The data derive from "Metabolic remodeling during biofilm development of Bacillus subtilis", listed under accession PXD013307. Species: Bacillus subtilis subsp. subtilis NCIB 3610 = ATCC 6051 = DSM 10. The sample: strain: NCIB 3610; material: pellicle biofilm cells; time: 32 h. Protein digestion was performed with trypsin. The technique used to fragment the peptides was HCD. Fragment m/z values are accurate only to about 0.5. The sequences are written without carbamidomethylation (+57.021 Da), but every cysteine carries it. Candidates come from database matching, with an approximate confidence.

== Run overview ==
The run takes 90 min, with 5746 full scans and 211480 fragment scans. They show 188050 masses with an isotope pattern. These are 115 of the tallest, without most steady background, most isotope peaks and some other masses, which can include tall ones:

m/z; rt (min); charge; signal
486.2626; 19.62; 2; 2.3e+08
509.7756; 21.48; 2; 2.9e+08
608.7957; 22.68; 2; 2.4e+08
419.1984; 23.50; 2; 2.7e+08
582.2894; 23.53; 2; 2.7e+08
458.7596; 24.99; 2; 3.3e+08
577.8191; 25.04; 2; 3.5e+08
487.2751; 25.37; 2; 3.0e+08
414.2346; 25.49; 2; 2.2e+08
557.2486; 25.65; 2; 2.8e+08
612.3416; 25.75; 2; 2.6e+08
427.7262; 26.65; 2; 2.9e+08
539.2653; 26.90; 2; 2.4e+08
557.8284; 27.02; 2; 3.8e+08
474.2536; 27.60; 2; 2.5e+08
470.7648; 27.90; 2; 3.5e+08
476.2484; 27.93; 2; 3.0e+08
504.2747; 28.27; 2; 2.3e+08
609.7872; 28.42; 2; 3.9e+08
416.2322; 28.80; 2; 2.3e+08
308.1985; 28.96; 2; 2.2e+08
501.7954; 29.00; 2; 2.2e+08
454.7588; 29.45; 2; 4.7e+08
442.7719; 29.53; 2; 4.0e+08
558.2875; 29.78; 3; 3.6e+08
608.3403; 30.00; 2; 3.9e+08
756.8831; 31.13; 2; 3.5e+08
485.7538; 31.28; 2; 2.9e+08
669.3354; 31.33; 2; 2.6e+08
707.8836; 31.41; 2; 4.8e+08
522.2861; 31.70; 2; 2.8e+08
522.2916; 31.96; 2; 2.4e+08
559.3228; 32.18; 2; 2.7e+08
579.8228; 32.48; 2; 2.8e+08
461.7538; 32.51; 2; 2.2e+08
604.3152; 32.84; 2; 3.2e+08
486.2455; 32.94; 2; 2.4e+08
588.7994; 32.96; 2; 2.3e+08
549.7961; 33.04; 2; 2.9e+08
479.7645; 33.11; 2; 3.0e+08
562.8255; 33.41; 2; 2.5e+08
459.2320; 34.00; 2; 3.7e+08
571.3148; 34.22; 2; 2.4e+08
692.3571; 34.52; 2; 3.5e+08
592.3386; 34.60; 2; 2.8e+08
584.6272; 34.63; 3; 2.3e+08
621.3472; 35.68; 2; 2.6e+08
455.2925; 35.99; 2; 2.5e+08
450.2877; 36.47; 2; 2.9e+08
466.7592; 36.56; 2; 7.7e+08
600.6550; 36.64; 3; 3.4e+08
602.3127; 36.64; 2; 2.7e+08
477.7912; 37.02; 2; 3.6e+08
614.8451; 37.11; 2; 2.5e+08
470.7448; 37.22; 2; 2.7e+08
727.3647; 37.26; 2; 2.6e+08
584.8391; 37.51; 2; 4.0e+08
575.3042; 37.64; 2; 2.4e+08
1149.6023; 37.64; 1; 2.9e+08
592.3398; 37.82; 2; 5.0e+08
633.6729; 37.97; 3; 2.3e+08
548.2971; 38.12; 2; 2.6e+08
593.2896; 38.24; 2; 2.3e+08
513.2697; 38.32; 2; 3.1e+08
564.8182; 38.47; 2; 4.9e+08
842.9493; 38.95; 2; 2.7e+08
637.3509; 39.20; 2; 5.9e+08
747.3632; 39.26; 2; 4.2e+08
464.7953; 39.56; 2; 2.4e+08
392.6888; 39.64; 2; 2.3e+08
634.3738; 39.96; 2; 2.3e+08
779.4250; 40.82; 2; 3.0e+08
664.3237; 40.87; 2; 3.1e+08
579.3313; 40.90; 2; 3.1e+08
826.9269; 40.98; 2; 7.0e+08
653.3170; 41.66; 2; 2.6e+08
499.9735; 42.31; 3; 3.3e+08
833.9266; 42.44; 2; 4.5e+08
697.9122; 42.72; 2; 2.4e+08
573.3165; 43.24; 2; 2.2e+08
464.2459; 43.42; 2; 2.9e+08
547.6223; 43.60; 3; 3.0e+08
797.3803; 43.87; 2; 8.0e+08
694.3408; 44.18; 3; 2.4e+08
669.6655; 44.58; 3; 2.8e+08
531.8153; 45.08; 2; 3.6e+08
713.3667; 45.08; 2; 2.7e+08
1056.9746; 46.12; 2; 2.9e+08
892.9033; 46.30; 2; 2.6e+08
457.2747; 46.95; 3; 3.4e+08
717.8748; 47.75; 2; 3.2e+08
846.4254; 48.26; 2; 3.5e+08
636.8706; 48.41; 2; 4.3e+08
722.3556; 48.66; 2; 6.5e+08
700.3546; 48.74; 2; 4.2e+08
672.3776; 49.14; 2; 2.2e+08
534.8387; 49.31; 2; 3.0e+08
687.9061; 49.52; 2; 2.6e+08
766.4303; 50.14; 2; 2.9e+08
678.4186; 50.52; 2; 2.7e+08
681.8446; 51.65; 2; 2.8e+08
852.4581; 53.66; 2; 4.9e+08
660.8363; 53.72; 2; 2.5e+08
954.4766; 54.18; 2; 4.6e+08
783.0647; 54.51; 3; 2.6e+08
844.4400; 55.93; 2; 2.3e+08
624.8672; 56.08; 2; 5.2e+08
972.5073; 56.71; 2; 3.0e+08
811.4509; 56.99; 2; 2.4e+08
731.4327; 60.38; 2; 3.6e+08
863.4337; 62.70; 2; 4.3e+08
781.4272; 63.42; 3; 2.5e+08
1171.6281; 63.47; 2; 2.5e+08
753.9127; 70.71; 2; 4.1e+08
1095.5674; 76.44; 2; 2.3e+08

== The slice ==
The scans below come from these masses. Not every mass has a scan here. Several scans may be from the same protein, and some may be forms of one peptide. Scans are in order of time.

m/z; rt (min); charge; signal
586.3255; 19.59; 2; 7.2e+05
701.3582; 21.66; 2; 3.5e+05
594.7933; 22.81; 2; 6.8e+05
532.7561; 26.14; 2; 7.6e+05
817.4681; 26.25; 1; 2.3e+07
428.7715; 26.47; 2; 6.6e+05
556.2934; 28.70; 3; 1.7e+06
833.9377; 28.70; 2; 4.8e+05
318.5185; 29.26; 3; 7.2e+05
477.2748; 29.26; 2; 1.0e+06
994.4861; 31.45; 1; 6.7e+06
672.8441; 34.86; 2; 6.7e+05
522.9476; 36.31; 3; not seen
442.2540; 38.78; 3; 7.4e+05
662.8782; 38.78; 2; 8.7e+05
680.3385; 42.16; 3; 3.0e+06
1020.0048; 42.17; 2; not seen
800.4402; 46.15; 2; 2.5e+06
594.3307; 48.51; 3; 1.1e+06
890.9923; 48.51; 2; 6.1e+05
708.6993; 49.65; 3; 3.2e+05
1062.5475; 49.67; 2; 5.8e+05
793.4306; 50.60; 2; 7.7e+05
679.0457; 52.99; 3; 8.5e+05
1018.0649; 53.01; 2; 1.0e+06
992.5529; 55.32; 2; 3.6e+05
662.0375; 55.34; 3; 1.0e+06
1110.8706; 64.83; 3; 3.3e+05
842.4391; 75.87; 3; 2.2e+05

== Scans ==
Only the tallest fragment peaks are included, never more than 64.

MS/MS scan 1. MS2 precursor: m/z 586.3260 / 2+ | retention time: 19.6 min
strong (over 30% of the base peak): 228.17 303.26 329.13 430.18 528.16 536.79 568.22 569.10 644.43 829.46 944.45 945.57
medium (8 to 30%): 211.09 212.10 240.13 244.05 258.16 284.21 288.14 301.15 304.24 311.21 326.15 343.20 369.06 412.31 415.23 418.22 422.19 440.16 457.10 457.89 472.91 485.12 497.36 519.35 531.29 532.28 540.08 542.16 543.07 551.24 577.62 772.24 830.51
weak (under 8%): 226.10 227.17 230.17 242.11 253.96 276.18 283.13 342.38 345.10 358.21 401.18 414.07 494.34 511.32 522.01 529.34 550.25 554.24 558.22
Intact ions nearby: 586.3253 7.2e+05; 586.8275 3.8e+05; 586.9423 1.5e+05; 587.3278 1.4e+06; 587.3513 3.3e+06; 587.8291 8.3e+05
Assigned peaks:
y2 +KR	303.26
y3 +D	418.22
y4 +I	531.29
y5 +I	644.43
y7 +GQ	829.46
y7 2+	415.23
y8 +D	944.45
y8 2+	472.91
y9 2+ +Q	536.79
b2 +VQ	228.17
b3 +D	343.20
b5 +GQ	528.16
y3-NH3	401.18
b2-NH3	211.09
b3-NH3	326.15
b5-NH3	511.32
b5 isotope	529.34
y7 isotope	830.51
y8 isotope	945.57
Proposed peptides:
1. VQDGQIIDKR	0.99
Source protein: Rifampicin phosphotransferase (rph, O34309)

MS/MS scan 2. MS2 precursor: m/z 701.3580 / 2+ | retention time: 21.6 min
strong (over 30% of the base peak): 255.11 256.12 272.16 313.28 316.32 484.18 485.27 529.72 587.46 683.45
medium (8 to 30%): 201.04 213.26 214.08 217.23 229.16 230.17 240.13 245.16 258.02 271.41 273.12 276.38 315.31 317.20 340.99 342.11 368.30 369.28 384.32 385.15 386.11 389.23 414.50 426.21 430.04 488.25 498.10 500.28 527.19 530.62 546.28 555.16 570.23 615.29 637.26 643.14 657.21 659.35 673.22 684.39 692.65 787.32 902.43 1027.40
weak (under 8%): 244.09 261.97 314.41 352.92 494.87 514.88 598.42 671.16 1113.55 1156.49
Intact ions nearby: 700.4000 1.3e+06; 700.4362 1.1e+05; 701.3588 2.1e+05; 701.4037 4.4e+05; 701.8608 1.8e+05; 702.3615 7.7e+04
Assigned peaks:
y2 +SR	261.97
y5 +GNI	546.28
y6 +I	659.35
y7 +Q	787.32
y8 +D	902.43
y9 2+ +R	529.72
y10 2+ +D	587.46
b2 +VE	229.16
b4 +DR	500.28
b5 +D	615.29
b9	1027.40
y2-H2O	244.09
y2-NH3	245.16
y10-NH3	1156.49
b5-NH3	598.42
a2	201.04
a3	316.32
parent-H2O 2+	692.65
Proposed peptides:
1. VEDRDQIGNISR	0.99
Source protein: Rifampicin phosphotransferase (rph, O34309)

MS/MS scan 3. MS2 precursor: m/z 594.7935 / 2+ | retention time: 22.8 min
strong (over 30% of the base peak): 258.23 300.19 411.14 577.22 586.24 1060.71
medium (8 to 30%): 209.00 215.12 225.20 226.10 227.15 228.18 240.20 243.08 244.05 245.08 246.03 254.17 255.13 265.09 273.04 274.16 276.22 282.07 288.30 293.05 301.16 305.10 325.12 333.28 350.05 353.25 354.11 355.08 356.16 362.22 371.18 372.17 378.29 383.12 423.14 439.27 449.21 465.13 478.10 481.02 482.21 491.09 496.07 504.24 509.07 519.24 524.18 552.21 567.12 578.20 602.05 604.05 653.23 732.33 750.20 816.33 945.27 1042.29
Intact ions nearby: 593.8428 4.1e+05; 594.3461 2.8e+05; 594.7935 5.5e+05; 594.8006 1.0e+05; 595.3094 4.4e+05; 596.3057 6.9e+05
Assigned peaks:
y2 +EK	276.22
y3 +Y	439.27
y4 +L	552.21
y5 +T	653.23
y6 +Y	816.33
y7 +E	945.27
y8 +D	1060.71
b2 +KD	244.05
b6	750.20
b2-H2O	226.10
b3-NH3	356.16
b6-H2O	732.33
Proposed peptides:
1. KDEYTLYEK	0.99
Source protein: Rifampicin phosphotransferase (rph, O34309)

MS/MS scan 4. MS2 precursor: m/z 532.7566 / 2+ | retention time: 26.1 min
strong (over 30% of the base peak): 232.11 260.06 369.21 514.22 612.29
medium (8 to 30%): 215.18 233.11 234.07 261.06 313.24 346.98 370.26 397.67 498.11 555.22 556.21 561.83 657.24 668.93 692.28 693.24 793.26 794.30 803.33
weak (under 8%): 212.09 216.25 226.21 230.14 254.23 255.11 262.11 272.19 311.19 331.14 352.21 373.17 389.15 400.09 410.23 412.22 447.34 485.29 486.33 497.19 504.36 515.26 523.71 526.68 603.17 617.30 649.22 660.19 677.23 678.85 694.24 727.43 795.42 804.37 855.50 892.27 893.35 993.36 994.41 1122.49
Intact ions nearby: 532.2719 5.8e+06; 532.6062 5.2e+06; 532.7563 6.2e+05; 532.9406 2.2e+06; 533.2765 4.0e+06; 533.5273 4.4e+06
Assigned peaks:
y3 +ITR	389.15
y4 +D	504.36
y5 +I	617.30
y7 +GE	803.33
y4-H2O	486.33
parent-H2O 2+	523.71
y7 isotope	804.37
Proposed peptides:
1. CTGEIDITR	0.90
Source protein: Rifampicin phosphotransferase (rph, O34309)

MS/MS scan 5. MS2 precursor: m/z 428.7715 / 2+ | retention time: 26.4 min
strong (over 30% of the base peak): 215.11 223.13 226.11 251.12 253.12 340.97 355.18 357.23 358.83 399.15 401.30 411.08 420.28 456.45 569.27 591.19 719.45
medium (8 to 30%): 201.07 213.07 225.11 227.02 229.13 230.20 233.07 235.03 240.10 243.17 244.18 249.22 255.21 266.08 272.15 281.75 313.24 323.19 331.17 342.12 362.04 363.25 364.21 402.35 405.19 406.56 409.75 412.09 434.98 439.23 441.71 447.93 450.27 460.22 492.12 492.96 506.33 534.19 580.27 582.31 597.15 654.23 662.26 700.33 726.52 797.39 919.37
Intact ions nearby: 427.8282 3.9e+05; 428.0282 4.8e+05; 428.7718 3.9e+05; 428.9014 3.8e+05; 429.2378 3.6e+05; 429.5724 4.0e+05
Assigned peaks:
y3 +IIR	401.30
y6 +AID	700.33
b3 +RAI	340.97
b5 +DI	569.27
b3-H2O	323.19
b4-NH3	439.23
a3	313.24
y3 isotope	402.35
Proposed peptides:
1. RAIDIIR	0.95
Source protein: Rifampicin phosphotransferase (rph, O34309)

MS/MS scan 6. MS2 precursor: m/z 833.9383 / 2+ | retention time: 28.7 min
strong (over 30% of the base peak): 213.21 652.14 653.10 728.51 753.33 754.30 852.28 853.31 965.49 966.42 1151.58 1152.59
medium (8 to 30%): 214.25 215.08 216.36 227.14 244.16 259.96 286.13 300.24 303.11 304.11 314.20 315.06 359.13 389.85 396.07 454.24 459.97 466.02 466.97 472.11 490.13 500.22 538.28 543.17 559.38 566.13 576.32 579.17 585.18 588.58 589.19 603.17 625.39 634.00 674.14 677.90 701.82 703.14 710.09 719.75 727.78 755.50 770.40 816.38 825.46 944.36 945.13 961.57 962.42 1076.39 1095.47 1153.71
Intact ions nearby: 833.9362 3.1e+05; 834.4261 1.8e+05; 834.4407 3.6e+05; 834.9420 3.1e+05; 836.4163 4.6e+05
Assigned peaks:
y2 +KR	303.11
y5 +GEY	652.14
y6 +T	753.33
y7 +V	852.28
y8 +I	965.49
y10 +GE	1151.58
y10 2+	576.32
y11 2+ +D	634.00
y13 2+ +TS	727.78
b2 +VI	213.21
b3 +T	314.20
a3 or y2-NH3	286.13
Proposed peptides:
1. VITSDGEIVTGEYKR	0.99
Source protein: Rifampicin phosphotransferase (rph, O34309)

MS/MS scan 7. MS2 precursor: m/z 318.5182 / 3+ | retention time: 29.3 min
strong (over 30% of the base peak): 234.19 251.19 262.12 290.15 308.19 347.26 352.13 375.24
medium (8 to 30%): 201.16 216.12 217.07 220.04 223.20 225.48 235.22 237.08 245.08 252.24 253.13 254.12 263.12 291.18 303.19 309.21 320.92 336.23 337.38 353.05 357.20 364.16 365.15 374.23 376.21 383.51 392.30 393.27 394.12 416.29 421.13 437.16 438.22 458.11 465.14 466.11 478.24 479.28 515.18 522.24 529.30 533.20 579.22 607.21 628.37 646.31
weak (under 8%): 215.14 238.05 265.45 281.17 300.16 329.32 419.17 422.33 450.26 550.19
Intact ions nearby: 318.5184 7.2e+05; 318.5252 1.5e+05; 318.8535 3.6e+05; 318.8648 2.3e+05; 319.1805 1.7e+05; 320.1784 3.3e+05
Assigned peaks:
y2 +SK	234.19
y3 +L	347.26
y6 +LGE	646.31
y7 2+ +H	392.30
y7 3+	262.12
b3 +GLH	308.19
b5 +LG	478.24
y2-H2O	216.12
y3-H2O	329.32
b3-H2O	290.15
b5 isotope	479.28
Proposed peptides:
1. GLHLGELSK	0.99
Source protein: Rifampicin phosphotransferase (rph, O34309)

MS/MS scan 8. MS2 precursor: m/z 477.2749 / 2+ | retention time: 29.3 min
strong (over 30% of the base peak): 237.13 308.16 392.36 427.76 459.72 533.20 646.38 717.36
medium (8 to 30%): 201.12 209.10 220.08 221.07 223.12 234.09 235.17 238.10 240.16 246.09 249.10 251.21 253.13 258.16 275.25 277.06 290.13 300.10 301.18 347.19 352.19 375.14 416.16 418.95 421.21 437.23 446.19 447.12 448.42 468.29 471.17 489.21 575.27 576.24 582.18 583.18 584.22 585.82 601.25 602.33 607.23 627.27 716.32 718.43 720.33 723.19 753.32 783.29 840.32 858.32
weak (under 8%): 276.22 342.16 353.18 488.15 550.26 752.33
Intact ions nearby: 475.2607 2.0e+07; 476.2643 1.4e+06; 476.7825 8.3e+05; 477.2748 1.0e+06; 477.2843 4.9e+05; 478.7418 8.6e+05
The same neutral mass as scan 7, in a different charge state and at about the same time. The peaks in common include scan 7's b3, y2, y3, y6 and y7 2+.
Assigned peaks:
y2 +SK	234.09
y3 +L	347.19
y5 +GE	533.20
y6 +L	646.38
y7 +H	783.29
y7 2+	392.36
b3 +GLH	308.16
b4 +L	421.21
b6 +GE	607.23
b7 +L	720.33
b3-H2O	290.13
parent-H2O 2+	468.29
Proposed peptides:
1. GLHLGELSK	0.99
Source protein: Rifampicin phosphotransferase (rph, O34309)

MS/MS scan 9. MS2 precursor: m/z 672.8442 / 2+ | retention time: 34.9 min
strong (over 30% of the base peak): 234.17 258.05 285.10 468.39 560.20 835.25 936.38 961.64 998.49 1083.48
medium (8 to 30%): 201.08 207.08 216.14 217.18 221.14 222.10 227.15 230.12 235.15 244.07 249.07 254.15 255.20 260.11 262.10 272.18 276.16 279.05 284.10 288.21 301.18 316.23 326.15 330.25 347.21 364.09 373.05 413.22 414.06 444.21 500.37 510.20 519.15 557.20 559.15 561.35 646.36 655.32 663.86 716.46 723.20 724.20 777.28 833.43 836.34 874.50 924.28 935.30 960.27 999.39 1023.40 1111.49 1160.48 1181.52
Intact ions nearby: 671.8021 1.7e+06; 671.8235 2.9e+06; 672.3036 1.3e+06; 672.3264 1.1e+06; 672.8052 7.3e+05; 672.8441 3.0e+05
Assigned peaks:
y2 +SK	234.17
y3 +L	347.21
y4 +Y	510.20
b2 +TR	258.05
b3 +D	373.05
b4 +A	444.21
b5 +I	557.20
b7 +YD	835.25
b8 +Y	998.49
b9 +L	1111.49
y2-H2O	216.14
b10-NH3	1181.52
a2	230.12
parent-H2O 2+	663.86
b7 isotope	836.34
b8 isotope	999.39
Proposed peptides:
1. TRDAIYDYLSK	0.99
Source protein: Rifampicin phosphotransferase (rph, O34309)

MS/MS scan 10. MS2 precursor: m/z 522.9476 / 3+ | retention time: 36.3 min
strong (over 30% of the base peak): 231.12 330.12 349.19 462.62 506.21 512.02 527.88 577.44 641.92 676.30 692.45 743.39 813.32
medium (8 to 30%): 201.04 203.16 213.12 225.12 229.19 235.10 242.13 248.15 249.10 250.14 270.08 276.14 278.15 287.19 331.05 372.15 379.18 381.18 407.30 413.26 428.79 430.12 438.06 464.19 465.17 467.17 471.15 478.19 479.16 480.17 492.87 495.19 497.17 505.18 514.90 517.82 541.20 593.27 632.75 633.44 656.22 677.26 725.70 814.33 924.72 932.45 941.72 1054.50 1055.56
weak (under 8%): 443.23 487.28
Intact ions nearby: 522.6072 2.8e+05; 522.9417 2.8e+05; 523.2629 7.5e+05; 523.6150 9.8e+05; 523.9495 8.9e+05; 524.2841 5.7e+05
Assigned peaks: none made
Proposed peptides: no confident match

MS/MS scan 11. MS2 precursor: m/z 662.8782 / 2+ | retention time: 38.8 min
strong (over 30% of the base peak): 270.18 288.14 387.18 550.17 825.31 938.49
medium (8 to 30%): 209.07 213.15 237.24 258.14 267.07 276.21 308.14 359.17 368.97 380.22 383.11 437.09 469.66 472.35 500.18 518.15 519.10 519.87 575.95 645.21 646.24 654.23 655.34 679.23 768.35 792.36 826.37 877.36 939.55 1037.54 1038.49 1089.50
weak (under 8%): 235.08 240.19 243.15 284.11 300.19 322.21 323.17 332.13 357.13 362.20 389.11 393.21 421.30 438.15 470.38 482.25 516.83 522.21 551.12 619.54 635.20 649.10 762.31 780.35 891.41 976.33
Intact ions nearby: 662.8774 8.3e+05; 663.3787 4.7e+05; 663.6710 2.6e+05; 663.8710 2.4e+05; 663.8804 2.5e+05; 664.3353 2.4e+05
Assigned peaks:
y2 +EK	276.21
y3 +I	389.11
y4 +E	518.15
y5 +H	655.34
y6 +L	768.35
y7 +G	825.31
y8 +L	938.49
y8 2+	469.66
y9 +V	1037.54
y10 2+ +L	575.95
y11 2+ +S	619.54
b3 +SSL	288.14
b4 +V	387.18
b5 +L	500.18
y2-H2O	258.14
b3-H2O	270.18
b5-H2O	482.25
a4	359.17
a5	472.35
y7 isotope	826.37
y8 isotope	939.55
y9 isotope	1038.49
Proposed peptides:
1. SSLVLGLHEIEK	0.99
Source protein: Rifampicin phosphotransferase (rph, O34309)

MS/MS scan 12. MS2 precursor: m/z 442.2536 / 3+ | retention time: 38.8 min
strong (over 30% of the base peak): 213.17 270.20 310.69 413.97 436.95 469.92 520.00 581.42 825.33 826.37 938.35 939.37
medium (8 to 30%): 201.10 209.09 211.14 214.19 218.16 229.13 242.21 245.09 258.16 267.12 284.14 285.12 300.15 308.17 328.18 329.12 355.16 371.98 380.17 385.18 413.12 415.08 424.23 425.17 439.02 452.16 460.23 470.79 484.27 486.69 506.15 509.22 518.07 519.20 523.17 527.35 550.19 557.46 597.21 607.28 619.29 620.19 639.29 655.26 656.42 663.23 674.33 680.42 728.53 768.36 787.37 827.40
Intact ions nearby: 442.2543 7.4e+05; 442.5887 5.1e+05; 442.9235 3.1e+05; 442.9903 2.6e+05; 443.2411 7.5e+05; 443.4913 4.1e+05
The same neutral mass as scan 11, at another charge and at about the same time. Shared peaks include scan 11's y4, y5, y6, y7, y8, y8 2+ and y11 2+.
Assigned peaks:
y4	518.07
y5 +H	655.26
y6 +L	768.36
y7 +G	825.33
y8 +L	938.35
y8 2+	469.92
y9 2+ +V	519.20
y11 2+ +SL	619.29
b6-H2O 2+ or b3-H2O	270.20
Proposed peptides:
1. SSLVLGLHEIEK	0.99
Source protein: Rifampicin phosphotransferase (rph, O34309)

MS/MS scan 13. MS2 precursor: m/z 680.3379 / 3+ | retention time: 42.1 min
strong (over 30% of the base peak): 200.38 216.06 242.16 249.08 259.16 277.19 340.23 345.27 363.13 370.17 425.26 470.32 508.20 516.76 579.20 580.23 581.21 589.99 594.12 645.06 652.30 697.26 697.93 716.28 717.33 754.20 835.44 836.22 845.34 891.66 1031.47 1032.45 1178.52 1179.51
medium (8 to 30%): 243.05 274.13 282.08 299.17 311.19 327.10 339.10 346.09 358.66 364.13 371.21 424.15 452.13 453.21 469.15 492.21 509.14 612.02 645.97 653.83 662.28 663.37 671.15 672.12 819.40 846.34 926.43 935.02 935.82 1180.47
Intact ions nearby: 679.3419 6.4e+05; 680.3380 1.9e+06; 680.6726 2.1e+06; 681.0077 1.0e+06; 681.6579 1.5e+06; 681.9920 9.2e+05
Assigned peaks:
y2 +VR	274.13
y3 +A	345.27
y4 +Y	508.20
y5 +A	579.20
y6 +H	716.28
y6 2+	358.66
y7 +E	845.34
y9 +GE	1031.47
y10 +F	1178.52
y10 2+	589.99
y11 2+ +Q	653.83
y12 2+ +S	697.26
y13 2+ +L	754.20
y14 2+ +Y	835.44
y16 2+ +AQ	935.02
b3 +AVA	242.16
b4 +Q	370.17
b12 2+	662.28
y3-H2O	327.10
y16-NH3 2+ or y16-H2O 2+	926.43
y4 isotope	509.14
y7 isotope	846.34
y9 isotope	1032.45
y10 isotope	1179.51
Proposed peptides:
1. AVAQYLSQFGEEHAYAVR	0.99
Source protein: Rifampicin phosphotransferase (rph, O34309)

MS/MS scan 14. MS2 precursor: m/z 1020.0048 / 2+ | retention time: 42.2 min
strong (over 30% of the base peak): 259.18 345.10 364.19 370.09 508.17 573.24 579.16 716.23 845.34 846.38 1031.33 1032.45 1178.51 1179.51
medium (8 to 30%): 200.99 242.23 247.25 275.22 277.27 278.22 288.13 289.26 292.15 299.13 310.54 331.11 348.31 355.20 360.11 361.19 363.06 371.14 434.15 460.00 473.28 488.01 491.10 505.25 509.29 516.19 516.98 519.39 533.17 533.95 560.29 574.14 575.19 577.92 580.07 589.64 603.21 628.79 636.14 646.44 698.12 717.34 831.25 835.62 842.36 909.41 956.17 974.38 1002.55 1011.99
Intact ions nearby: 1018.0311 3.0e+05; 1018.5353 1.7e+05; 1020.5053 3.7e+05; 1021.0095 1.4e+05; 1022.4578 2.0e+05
The same neutral mass as scan 13, in a different charge state and at about the same time. The peaks in common include scan 13's b4, y3, y4, y5, y7, y9, y10 and y10 2+.
Assigned peaks:
y3 +AVR	345.10
y4 +Y	508.17
y5 +A	579.16
y7 +EH	845.34
y8 +E	974.38
y9 +G	1031.33
y10 +F	1178.51
y10 2+	589.64
b4	370.09
b5 +Y	533.17
a5	505.25
b5-NH3 or y9 2+	516.19
y6 or b7-NH3	716.23
Proposed peptides:
1. AVAQYLSQFGEEHAYAVR	0.99
Source protein: Rifampicin phosphotransferase (rph, O34309)

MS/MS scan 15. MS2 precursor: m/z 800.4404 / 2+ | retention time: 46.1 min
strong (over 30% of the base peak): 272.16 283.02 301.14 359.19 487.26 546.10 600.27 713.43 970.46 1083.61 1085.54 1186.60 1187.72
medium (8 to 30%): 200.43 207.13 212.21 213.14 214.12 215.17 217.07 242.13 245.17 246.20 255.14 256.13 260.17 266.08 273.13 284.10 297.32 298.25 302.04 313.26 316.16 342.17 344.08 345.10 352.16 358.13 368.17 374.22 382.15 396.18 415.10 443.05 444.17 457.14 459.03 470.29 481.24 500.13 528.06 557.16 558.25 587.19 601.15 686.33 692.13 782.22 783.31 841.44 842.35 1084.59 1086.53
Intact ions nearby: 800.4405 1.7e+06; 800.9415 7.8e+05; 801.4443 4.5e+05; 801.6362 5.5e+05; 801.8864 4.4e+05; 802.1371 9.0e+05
Assigned peaks:
y2 +AR	246.20
y3 +L	359.19
y4 +Q	487.26
y5 +L	600.27
y6 +I	713.43
y7 +Q	841.44
y8 +E	970.46
y9 +D	1085.54
y10 +T	1186.60
b3 +AQT	301.14
y3-NH3	342.17
b3-H2O	283.02
b4-H2O	396.18
y5 isotope	601.15
y7 isotope	842.35
y9 isotope	1086.53
y10 isotope	1187.72
Proposed peptides:
1. AQTLTDEQILQLAR	0.99
Source protein: Rifampicin phosphotransferase (rph, O34309)

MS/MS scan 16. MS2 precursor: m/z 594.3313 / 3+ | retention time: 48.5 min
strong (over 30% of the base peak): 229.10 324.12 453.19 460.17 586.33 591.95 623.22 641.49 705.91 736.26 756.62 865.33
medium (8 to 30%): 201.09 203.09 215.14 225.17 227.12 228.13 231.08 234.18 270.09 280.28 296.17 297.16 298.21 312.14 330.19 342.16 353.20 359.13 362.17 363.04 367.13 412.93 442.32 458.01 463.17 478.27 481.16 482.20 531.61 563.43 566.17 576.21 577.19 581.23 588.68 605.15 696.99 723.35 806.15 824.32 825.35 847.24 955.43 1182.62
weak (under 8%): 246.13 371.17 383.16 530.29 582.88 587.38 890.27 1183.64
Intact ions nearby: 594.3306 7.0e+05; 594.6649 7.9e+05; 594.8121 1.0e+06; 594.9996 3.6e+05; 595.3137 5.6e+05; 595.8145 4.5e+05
Assigned peaks:
y2 +AR	246.13
y3 +I	359.13
y6 +GAV	586.33
y7 +H	723.35
y7 2+	362.17
y8 +T	824.32
y9 +M	955.43
y9 2+	478.27
y11 2+ +GL	563.43
y12 +G	1182.62
y12 2+	591.95
y13 2+ +V	641.49
y14 2+ +E	705.91
y15 2+ +T	756.62
y16 2+ +V	806.15
b3 +GLV	270.09
b4 +T	371.17
y2-NH3	229.10
y3-NH3	342.16
y12-H2O 2+	582.88
y14-H2O 2+	696.99
b5-H2O	482.20
b6-H2O	581.23
y6 isotope	587.38
y8 isotope	825.35
y12 isotope	1183.64
Proposed peptides:
1. GLVTEVGGLMTHGAVIAR	0.99
Source protein: Rifampicin phosphotransferase (rph, O34309)

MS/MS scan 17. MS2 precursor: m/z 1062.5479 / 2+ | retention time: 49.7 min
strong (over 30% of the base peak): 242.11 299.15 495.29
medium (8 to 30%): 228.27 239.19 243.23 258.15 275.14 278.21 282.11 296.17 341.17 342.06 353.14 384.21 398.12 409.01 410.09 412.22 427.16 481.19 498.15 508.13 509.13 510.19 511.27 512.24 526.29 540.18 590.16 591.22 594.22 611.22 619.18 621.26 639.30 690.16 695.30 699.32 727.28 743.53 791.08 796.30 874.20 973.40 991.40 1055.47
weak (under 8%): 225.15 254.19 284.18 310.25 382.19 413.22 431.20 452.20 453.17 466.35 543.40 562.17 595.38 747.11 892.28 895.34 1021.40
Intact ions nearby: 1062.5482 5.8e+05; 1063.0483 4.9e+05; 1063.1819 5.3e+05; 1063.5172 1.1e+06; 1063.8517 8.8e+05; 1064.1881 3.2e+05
Assigned peaks:
y2 +QK	275.14
y4 +GY	495.29
y5 +V	594.22
y6 +T	695.30
y7 +T	796.30
y8 +V	895.34
y9 +C	1055.47
y13 2+	743.53
b2 +IQ	242.11
b3 +G	299.15
b4 +I	412.22
b5 +Q	540.18
b6 +V	639.30
b2-NH3	225.15
b3-NH3	282.11
b6-H2O	621.26
a4	384.21
a6	611.22
b4 isotope	413.22
y5 isotope	595.38
Proposed peptides:
1. IQGIQVPEGFCVTTVGYQK	0.99
Source protein: Rifampicin phosphotransferase (rph, O34309)

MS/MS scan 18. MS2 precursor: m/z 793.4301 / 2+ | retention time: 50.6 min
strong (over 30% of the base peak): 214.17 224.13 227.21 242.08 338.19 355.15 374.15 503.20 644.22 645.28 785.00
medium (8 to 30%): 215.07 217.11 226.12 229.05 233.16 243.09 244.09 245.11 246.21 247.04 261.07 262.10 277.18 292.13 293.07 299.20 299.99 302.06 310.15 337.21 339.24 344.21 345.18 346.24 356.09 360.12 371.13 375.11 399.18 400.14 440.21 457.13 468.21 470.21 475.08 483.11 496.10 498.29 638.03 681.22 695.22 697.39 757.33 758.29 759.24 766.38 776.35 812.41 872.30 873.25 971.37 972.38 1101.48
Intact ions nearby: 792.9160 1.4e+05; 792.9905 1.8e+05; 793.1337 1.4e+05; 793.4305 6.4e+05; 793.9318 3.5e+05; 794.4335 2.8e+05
Assigned peaks:
y2 +VK	246.21
y3 +V	345.18
y6 +PSD	644.22
y7 +I	757.33
y8 +D	872.30
y9 +V	971.37
b2 +QI	242.08
b3 +I	355.15
y2-NH3	229.05
b2-H2O	224.13
b3-H2O	337.21
b3-NH3	338.19
b4-H2O	468.21
a2	214.17
Proposed peptides:
1. QIIMEVDIPSDVVK	0.99
Source protein: Rifampicin phosphotransferase (rph, O34309)

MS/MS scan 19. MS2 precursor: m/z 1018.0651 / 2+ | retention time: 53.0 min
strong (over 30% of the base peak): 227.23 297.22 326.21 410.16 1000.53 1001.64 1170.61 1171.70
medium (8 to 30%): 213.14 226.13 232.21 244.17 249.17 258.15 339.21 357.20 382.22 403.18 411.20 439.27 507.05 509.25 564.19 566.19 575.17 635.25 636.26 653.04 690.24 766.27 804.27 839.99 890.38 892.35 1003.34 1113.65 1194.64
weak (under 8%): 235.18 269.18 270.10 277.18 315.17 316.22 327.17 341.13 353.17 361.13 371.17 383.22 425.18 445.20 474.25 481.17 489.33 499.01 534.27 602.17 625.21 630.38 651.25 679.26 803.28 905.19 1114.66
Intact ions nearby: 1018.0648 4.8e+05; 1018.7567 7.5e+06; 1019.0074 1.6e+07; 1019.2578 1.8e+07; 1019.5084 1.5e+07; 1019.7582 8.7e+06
Assigned peaks:
y2 +GR	232.21
y3 +E	361.13
y4 +I	474.25
y6 +GV	630.38
y8 +SS	804.27
y10 +PV	1000.53
y11 +L	1113.65
y12 +G	1170.61
y18 2+	839.99
b2 +EN	244.17
b3 +L	357.20
b8	766.27
b2-H2O	226.13
b2-NH3	227.23
b3-H2O	339.21
b5-H2O	507.05
b6-H2O	564.19
b7-H2O	635.25
a7	625.21
y10 isotope	1001.64
y12 isotope	1171.70
Proposed peptides:
1. ENLPAGAIVGLPVSSGVIEGR	0.99
Source protein: Rifampicin phosphotransferase (rph, O34309)

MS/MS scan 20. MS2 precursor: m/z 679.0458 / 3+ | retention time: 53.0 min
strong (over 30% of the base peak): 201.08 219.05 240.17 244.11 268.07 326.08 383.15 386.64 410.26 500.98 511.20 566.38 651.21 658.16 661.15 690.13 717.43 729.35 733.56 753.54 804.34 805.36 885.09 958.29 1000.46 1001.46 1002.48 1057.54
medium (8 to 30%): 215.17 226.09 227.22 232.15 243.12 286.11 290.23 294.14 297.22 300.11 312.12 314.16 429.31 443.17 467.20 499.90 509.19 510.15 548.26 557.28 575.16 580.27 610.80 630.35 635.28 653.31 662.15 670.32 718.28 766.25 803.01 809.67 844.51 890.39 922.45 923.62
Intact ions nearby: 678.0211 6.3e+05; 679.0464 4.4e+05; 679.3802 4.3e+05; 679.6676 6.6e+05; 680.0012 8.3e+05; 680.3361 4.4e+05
Same neutral mass as scan 19, in a different charge state and at about the same time. Shared peaks include scan 19's b2, b8, y2, y6, y8 and y10.
Assigned peaks:
y2 +GR	232.15
y6	630.35
y7 +S	717.43
y8 +S	804.34
y10 +PV	1000.46
y10 2+	500.98
y11 2+ +L	557.28
b2 +EN	244.11
b7	653.31
b8 +I	766.25
b10 +VG	922.45
y2-NH3	215.17
b2-H2O	226.09
b7-H2O or y13 2+	635.28
y7 isotope	718.28
y8 isotope	805.36
y10 isotope	1001.46
Proposed peptides:
1. ENLPAGAIVGLPVSSGVIEGR	0.90
Source protein: Rifampicin phosphotransferase (rph, O34309)

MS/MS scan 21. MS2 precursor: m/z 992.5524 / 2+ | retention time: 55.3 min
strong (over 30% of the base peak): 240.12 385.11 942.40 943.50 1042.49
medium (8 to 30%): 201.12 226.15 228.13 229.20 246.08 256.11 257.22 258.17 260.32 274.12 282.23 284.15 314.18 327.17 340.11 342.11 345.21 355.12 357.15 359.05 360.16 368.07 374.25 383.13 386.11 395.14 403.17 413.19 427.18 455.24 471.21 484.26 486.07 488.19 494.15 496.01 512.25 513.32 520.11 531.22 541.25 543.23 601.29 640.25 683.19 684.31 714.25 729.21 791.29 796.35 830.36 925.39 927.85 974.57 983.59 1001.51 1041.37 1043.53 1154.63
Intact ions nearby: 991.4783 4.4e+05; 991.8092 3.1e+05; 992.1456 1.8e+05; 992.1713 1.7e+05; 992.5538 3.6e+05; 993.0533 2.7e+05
Assigned peaks:
y2 +IK	260.32
y3 +N	374.25
y4 +N	488.19
y5 +L	601.29
y6 +I	714.25
y8 +PM	942.40
y9 +V	1041.37
y10 +L	1154.63
b2 +WS	274.12
b3 +E	403.17
b4 +K	531.22
b6 +PT	729.21
b7 +T	830.36
b9 +LV	1042.49
y3-NH3	357.15
y4-NH3	471.21
b2-H2O	256.11
b3-H2O	385.11
a2	246.08
b8-H2O or y8-NH3	925.39
parent-H2O 2+	983.59
b3-H2O isotope	386.11
b9 isotope	1043.53
Proposed peptides:
1. WSEKPTTLVPMILNNIK	0.99
Source protein: Rifampicin phosphotransferase (rph, O34309)

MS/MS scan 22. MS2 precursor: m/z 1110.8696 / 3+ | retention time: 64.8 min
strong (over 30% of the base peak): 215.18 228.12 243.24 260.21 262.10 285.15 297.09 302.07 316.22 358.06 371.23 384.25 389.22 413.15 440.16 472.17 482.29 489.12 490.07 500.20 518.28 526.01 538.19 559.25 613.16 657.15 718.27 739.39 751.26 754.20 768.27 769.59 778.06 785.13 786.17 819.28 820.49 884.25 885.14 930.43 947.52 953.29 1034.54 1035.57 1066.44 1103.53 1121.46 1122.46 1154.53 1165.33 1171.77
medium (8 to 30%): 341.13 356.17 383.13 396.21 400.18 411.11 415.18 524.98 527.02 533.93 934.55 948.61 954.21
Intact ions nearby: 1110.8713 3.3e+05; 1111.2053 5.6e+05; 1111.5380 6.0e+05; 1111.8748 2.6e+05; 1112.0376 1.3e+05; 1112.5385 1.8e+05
Assigned peaks:
y2 +LK	260.21
y3 +E	389.22
y4 +E	518.28
y6 +SI	718.27
y7 +T	819.28
y8 +Q	947.52
y9 +S	1034.54
y10 +S	1121.46
b4	358.06
b5 +M	489.12
b7 +PA	657.15
b9 +QV	884.25
b4-NH3	341.13
a3	215.18
b9 isotope	885.14
y9 isotope	1035.57
y10 isotope	1122.46
Proposed peptides:
1. GNADMPAQVENDPTIVSDLIESSQTSIEELK	0.99
Source protein: Rifampicin phosphotransferase (rph, O34309)

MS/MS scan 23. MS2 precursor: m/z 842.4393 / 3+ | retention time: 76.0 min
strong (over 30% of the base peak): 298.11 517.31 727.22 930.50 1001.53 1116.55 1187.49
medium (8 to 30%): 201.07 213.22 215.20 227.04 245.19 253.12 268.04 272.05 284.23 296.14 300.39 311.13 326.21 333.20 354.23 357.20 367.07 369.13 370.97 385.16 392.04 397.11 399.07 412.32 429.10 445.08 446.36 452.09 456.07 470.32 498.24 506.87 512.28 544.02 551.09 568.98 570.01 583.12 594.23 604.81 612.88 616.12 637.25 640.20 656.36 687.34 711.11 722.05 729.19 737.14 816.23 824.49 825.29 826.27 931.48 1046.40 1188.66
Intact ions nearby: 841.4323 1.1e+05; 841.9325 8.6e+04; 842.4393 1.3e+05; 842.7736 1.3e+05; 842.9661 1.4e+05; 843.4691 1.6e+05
Assigned peaks:
y4	568.98
y5 +A	640.20
y6 +S	727.22
y7 +V	826.27
y8 2+ +L	470.32
b2 +VL	213.22
b7	656.36
b13 2+	616.12
b15 2+ +LV	722.05
b23 2+	1116.55
y4-H2O	551.09
a3	272.05
Proposed peptides:
1. VLSIDAGFGLGEALVSGLVSADCFK	0.90
Source protein: Rifampicin phosphotransferase (rph, O34309)

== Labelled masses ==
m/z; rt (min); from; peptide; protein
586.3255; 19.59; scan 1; VQDGQIIDKR; rph
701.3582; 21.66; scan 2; VEDRDQIGNISR; rph
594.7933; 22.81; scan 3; KDEYTLYEK; rph
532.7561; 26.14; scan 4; CTGEIDITR; rph
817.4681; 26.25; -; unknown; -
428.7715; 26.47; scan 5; RAIDIIR; rph
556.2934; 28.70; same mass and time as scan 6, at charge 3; VITSDGEIVTGEYKR; rph
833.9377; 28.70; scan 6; VITSDGEIVTGEYKR; rph
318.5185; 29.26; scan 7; GLHLGELSK; rph
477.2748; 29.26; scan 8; GLHLGELSK; rph
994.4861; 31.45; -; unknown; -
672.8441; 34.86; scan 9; TRDAIYDYLSK; rph
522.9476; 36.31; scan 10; unknown; -
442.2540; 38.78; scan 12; SSLVLGLHEIEK; rph
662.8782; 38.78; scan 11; SSLVLGLHEIEK; rph
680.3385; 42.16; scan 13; AVAQYLSQFGEEHAYAVR; rph
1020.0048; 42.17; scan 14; AVAQYLSQFGEEHAYAVR; rph
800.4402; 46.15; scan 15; AQTLTDEQILQLAR; rph
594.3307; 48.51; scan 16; GLVTEVGGLMTHGAVIAR; rph
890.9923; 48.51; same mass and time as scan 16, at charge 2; GLVTEVGGLMTHGAVIAR; rph
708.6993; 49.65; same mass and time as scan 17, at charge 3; IQGIQVPEGFCVTTVGYQK; rph
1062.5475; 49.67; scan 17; IQGIQVPEGFCVTTVGYQK; rph
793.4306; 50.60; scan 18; QIIMEVDIPSDVVK; rph
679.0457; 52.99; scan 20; ENLPAGAIVGLPVSSGVIEGR; rph
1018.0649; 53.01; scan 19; ENLPAGAIVGLPVSSGVIEGR; rph
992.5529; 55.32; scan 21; WSEKPTTLVPMILNNIK; rph
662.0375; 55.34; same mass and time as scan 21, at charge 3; WSEKPTTLVPMILNNIK; rph
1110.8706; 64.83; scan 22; GNADMPAQVENDPTIVSDLIESSQTSIEELK; rph
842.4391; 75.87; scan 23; VLSIDAGFGLGEALVSGLVSADCFK; rph

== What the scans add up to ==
- Scans 1, 2, 3, 4, 5, 6, 7, 8, 9, 11, 12, 13, 14, 15, 16, 17, 18, 19, 20, 21, 22 and 23: 18 peptides of Rifampicin phosphotransferase (rph, O34309). These scans cover residues 2-13, 23-50, 70-81, 85-116, 205-239, 267-280, 422-452, 568-578, 583-591, 594-610, 654-660, 729-737, 743-778 and 814-831 of its 866 residues.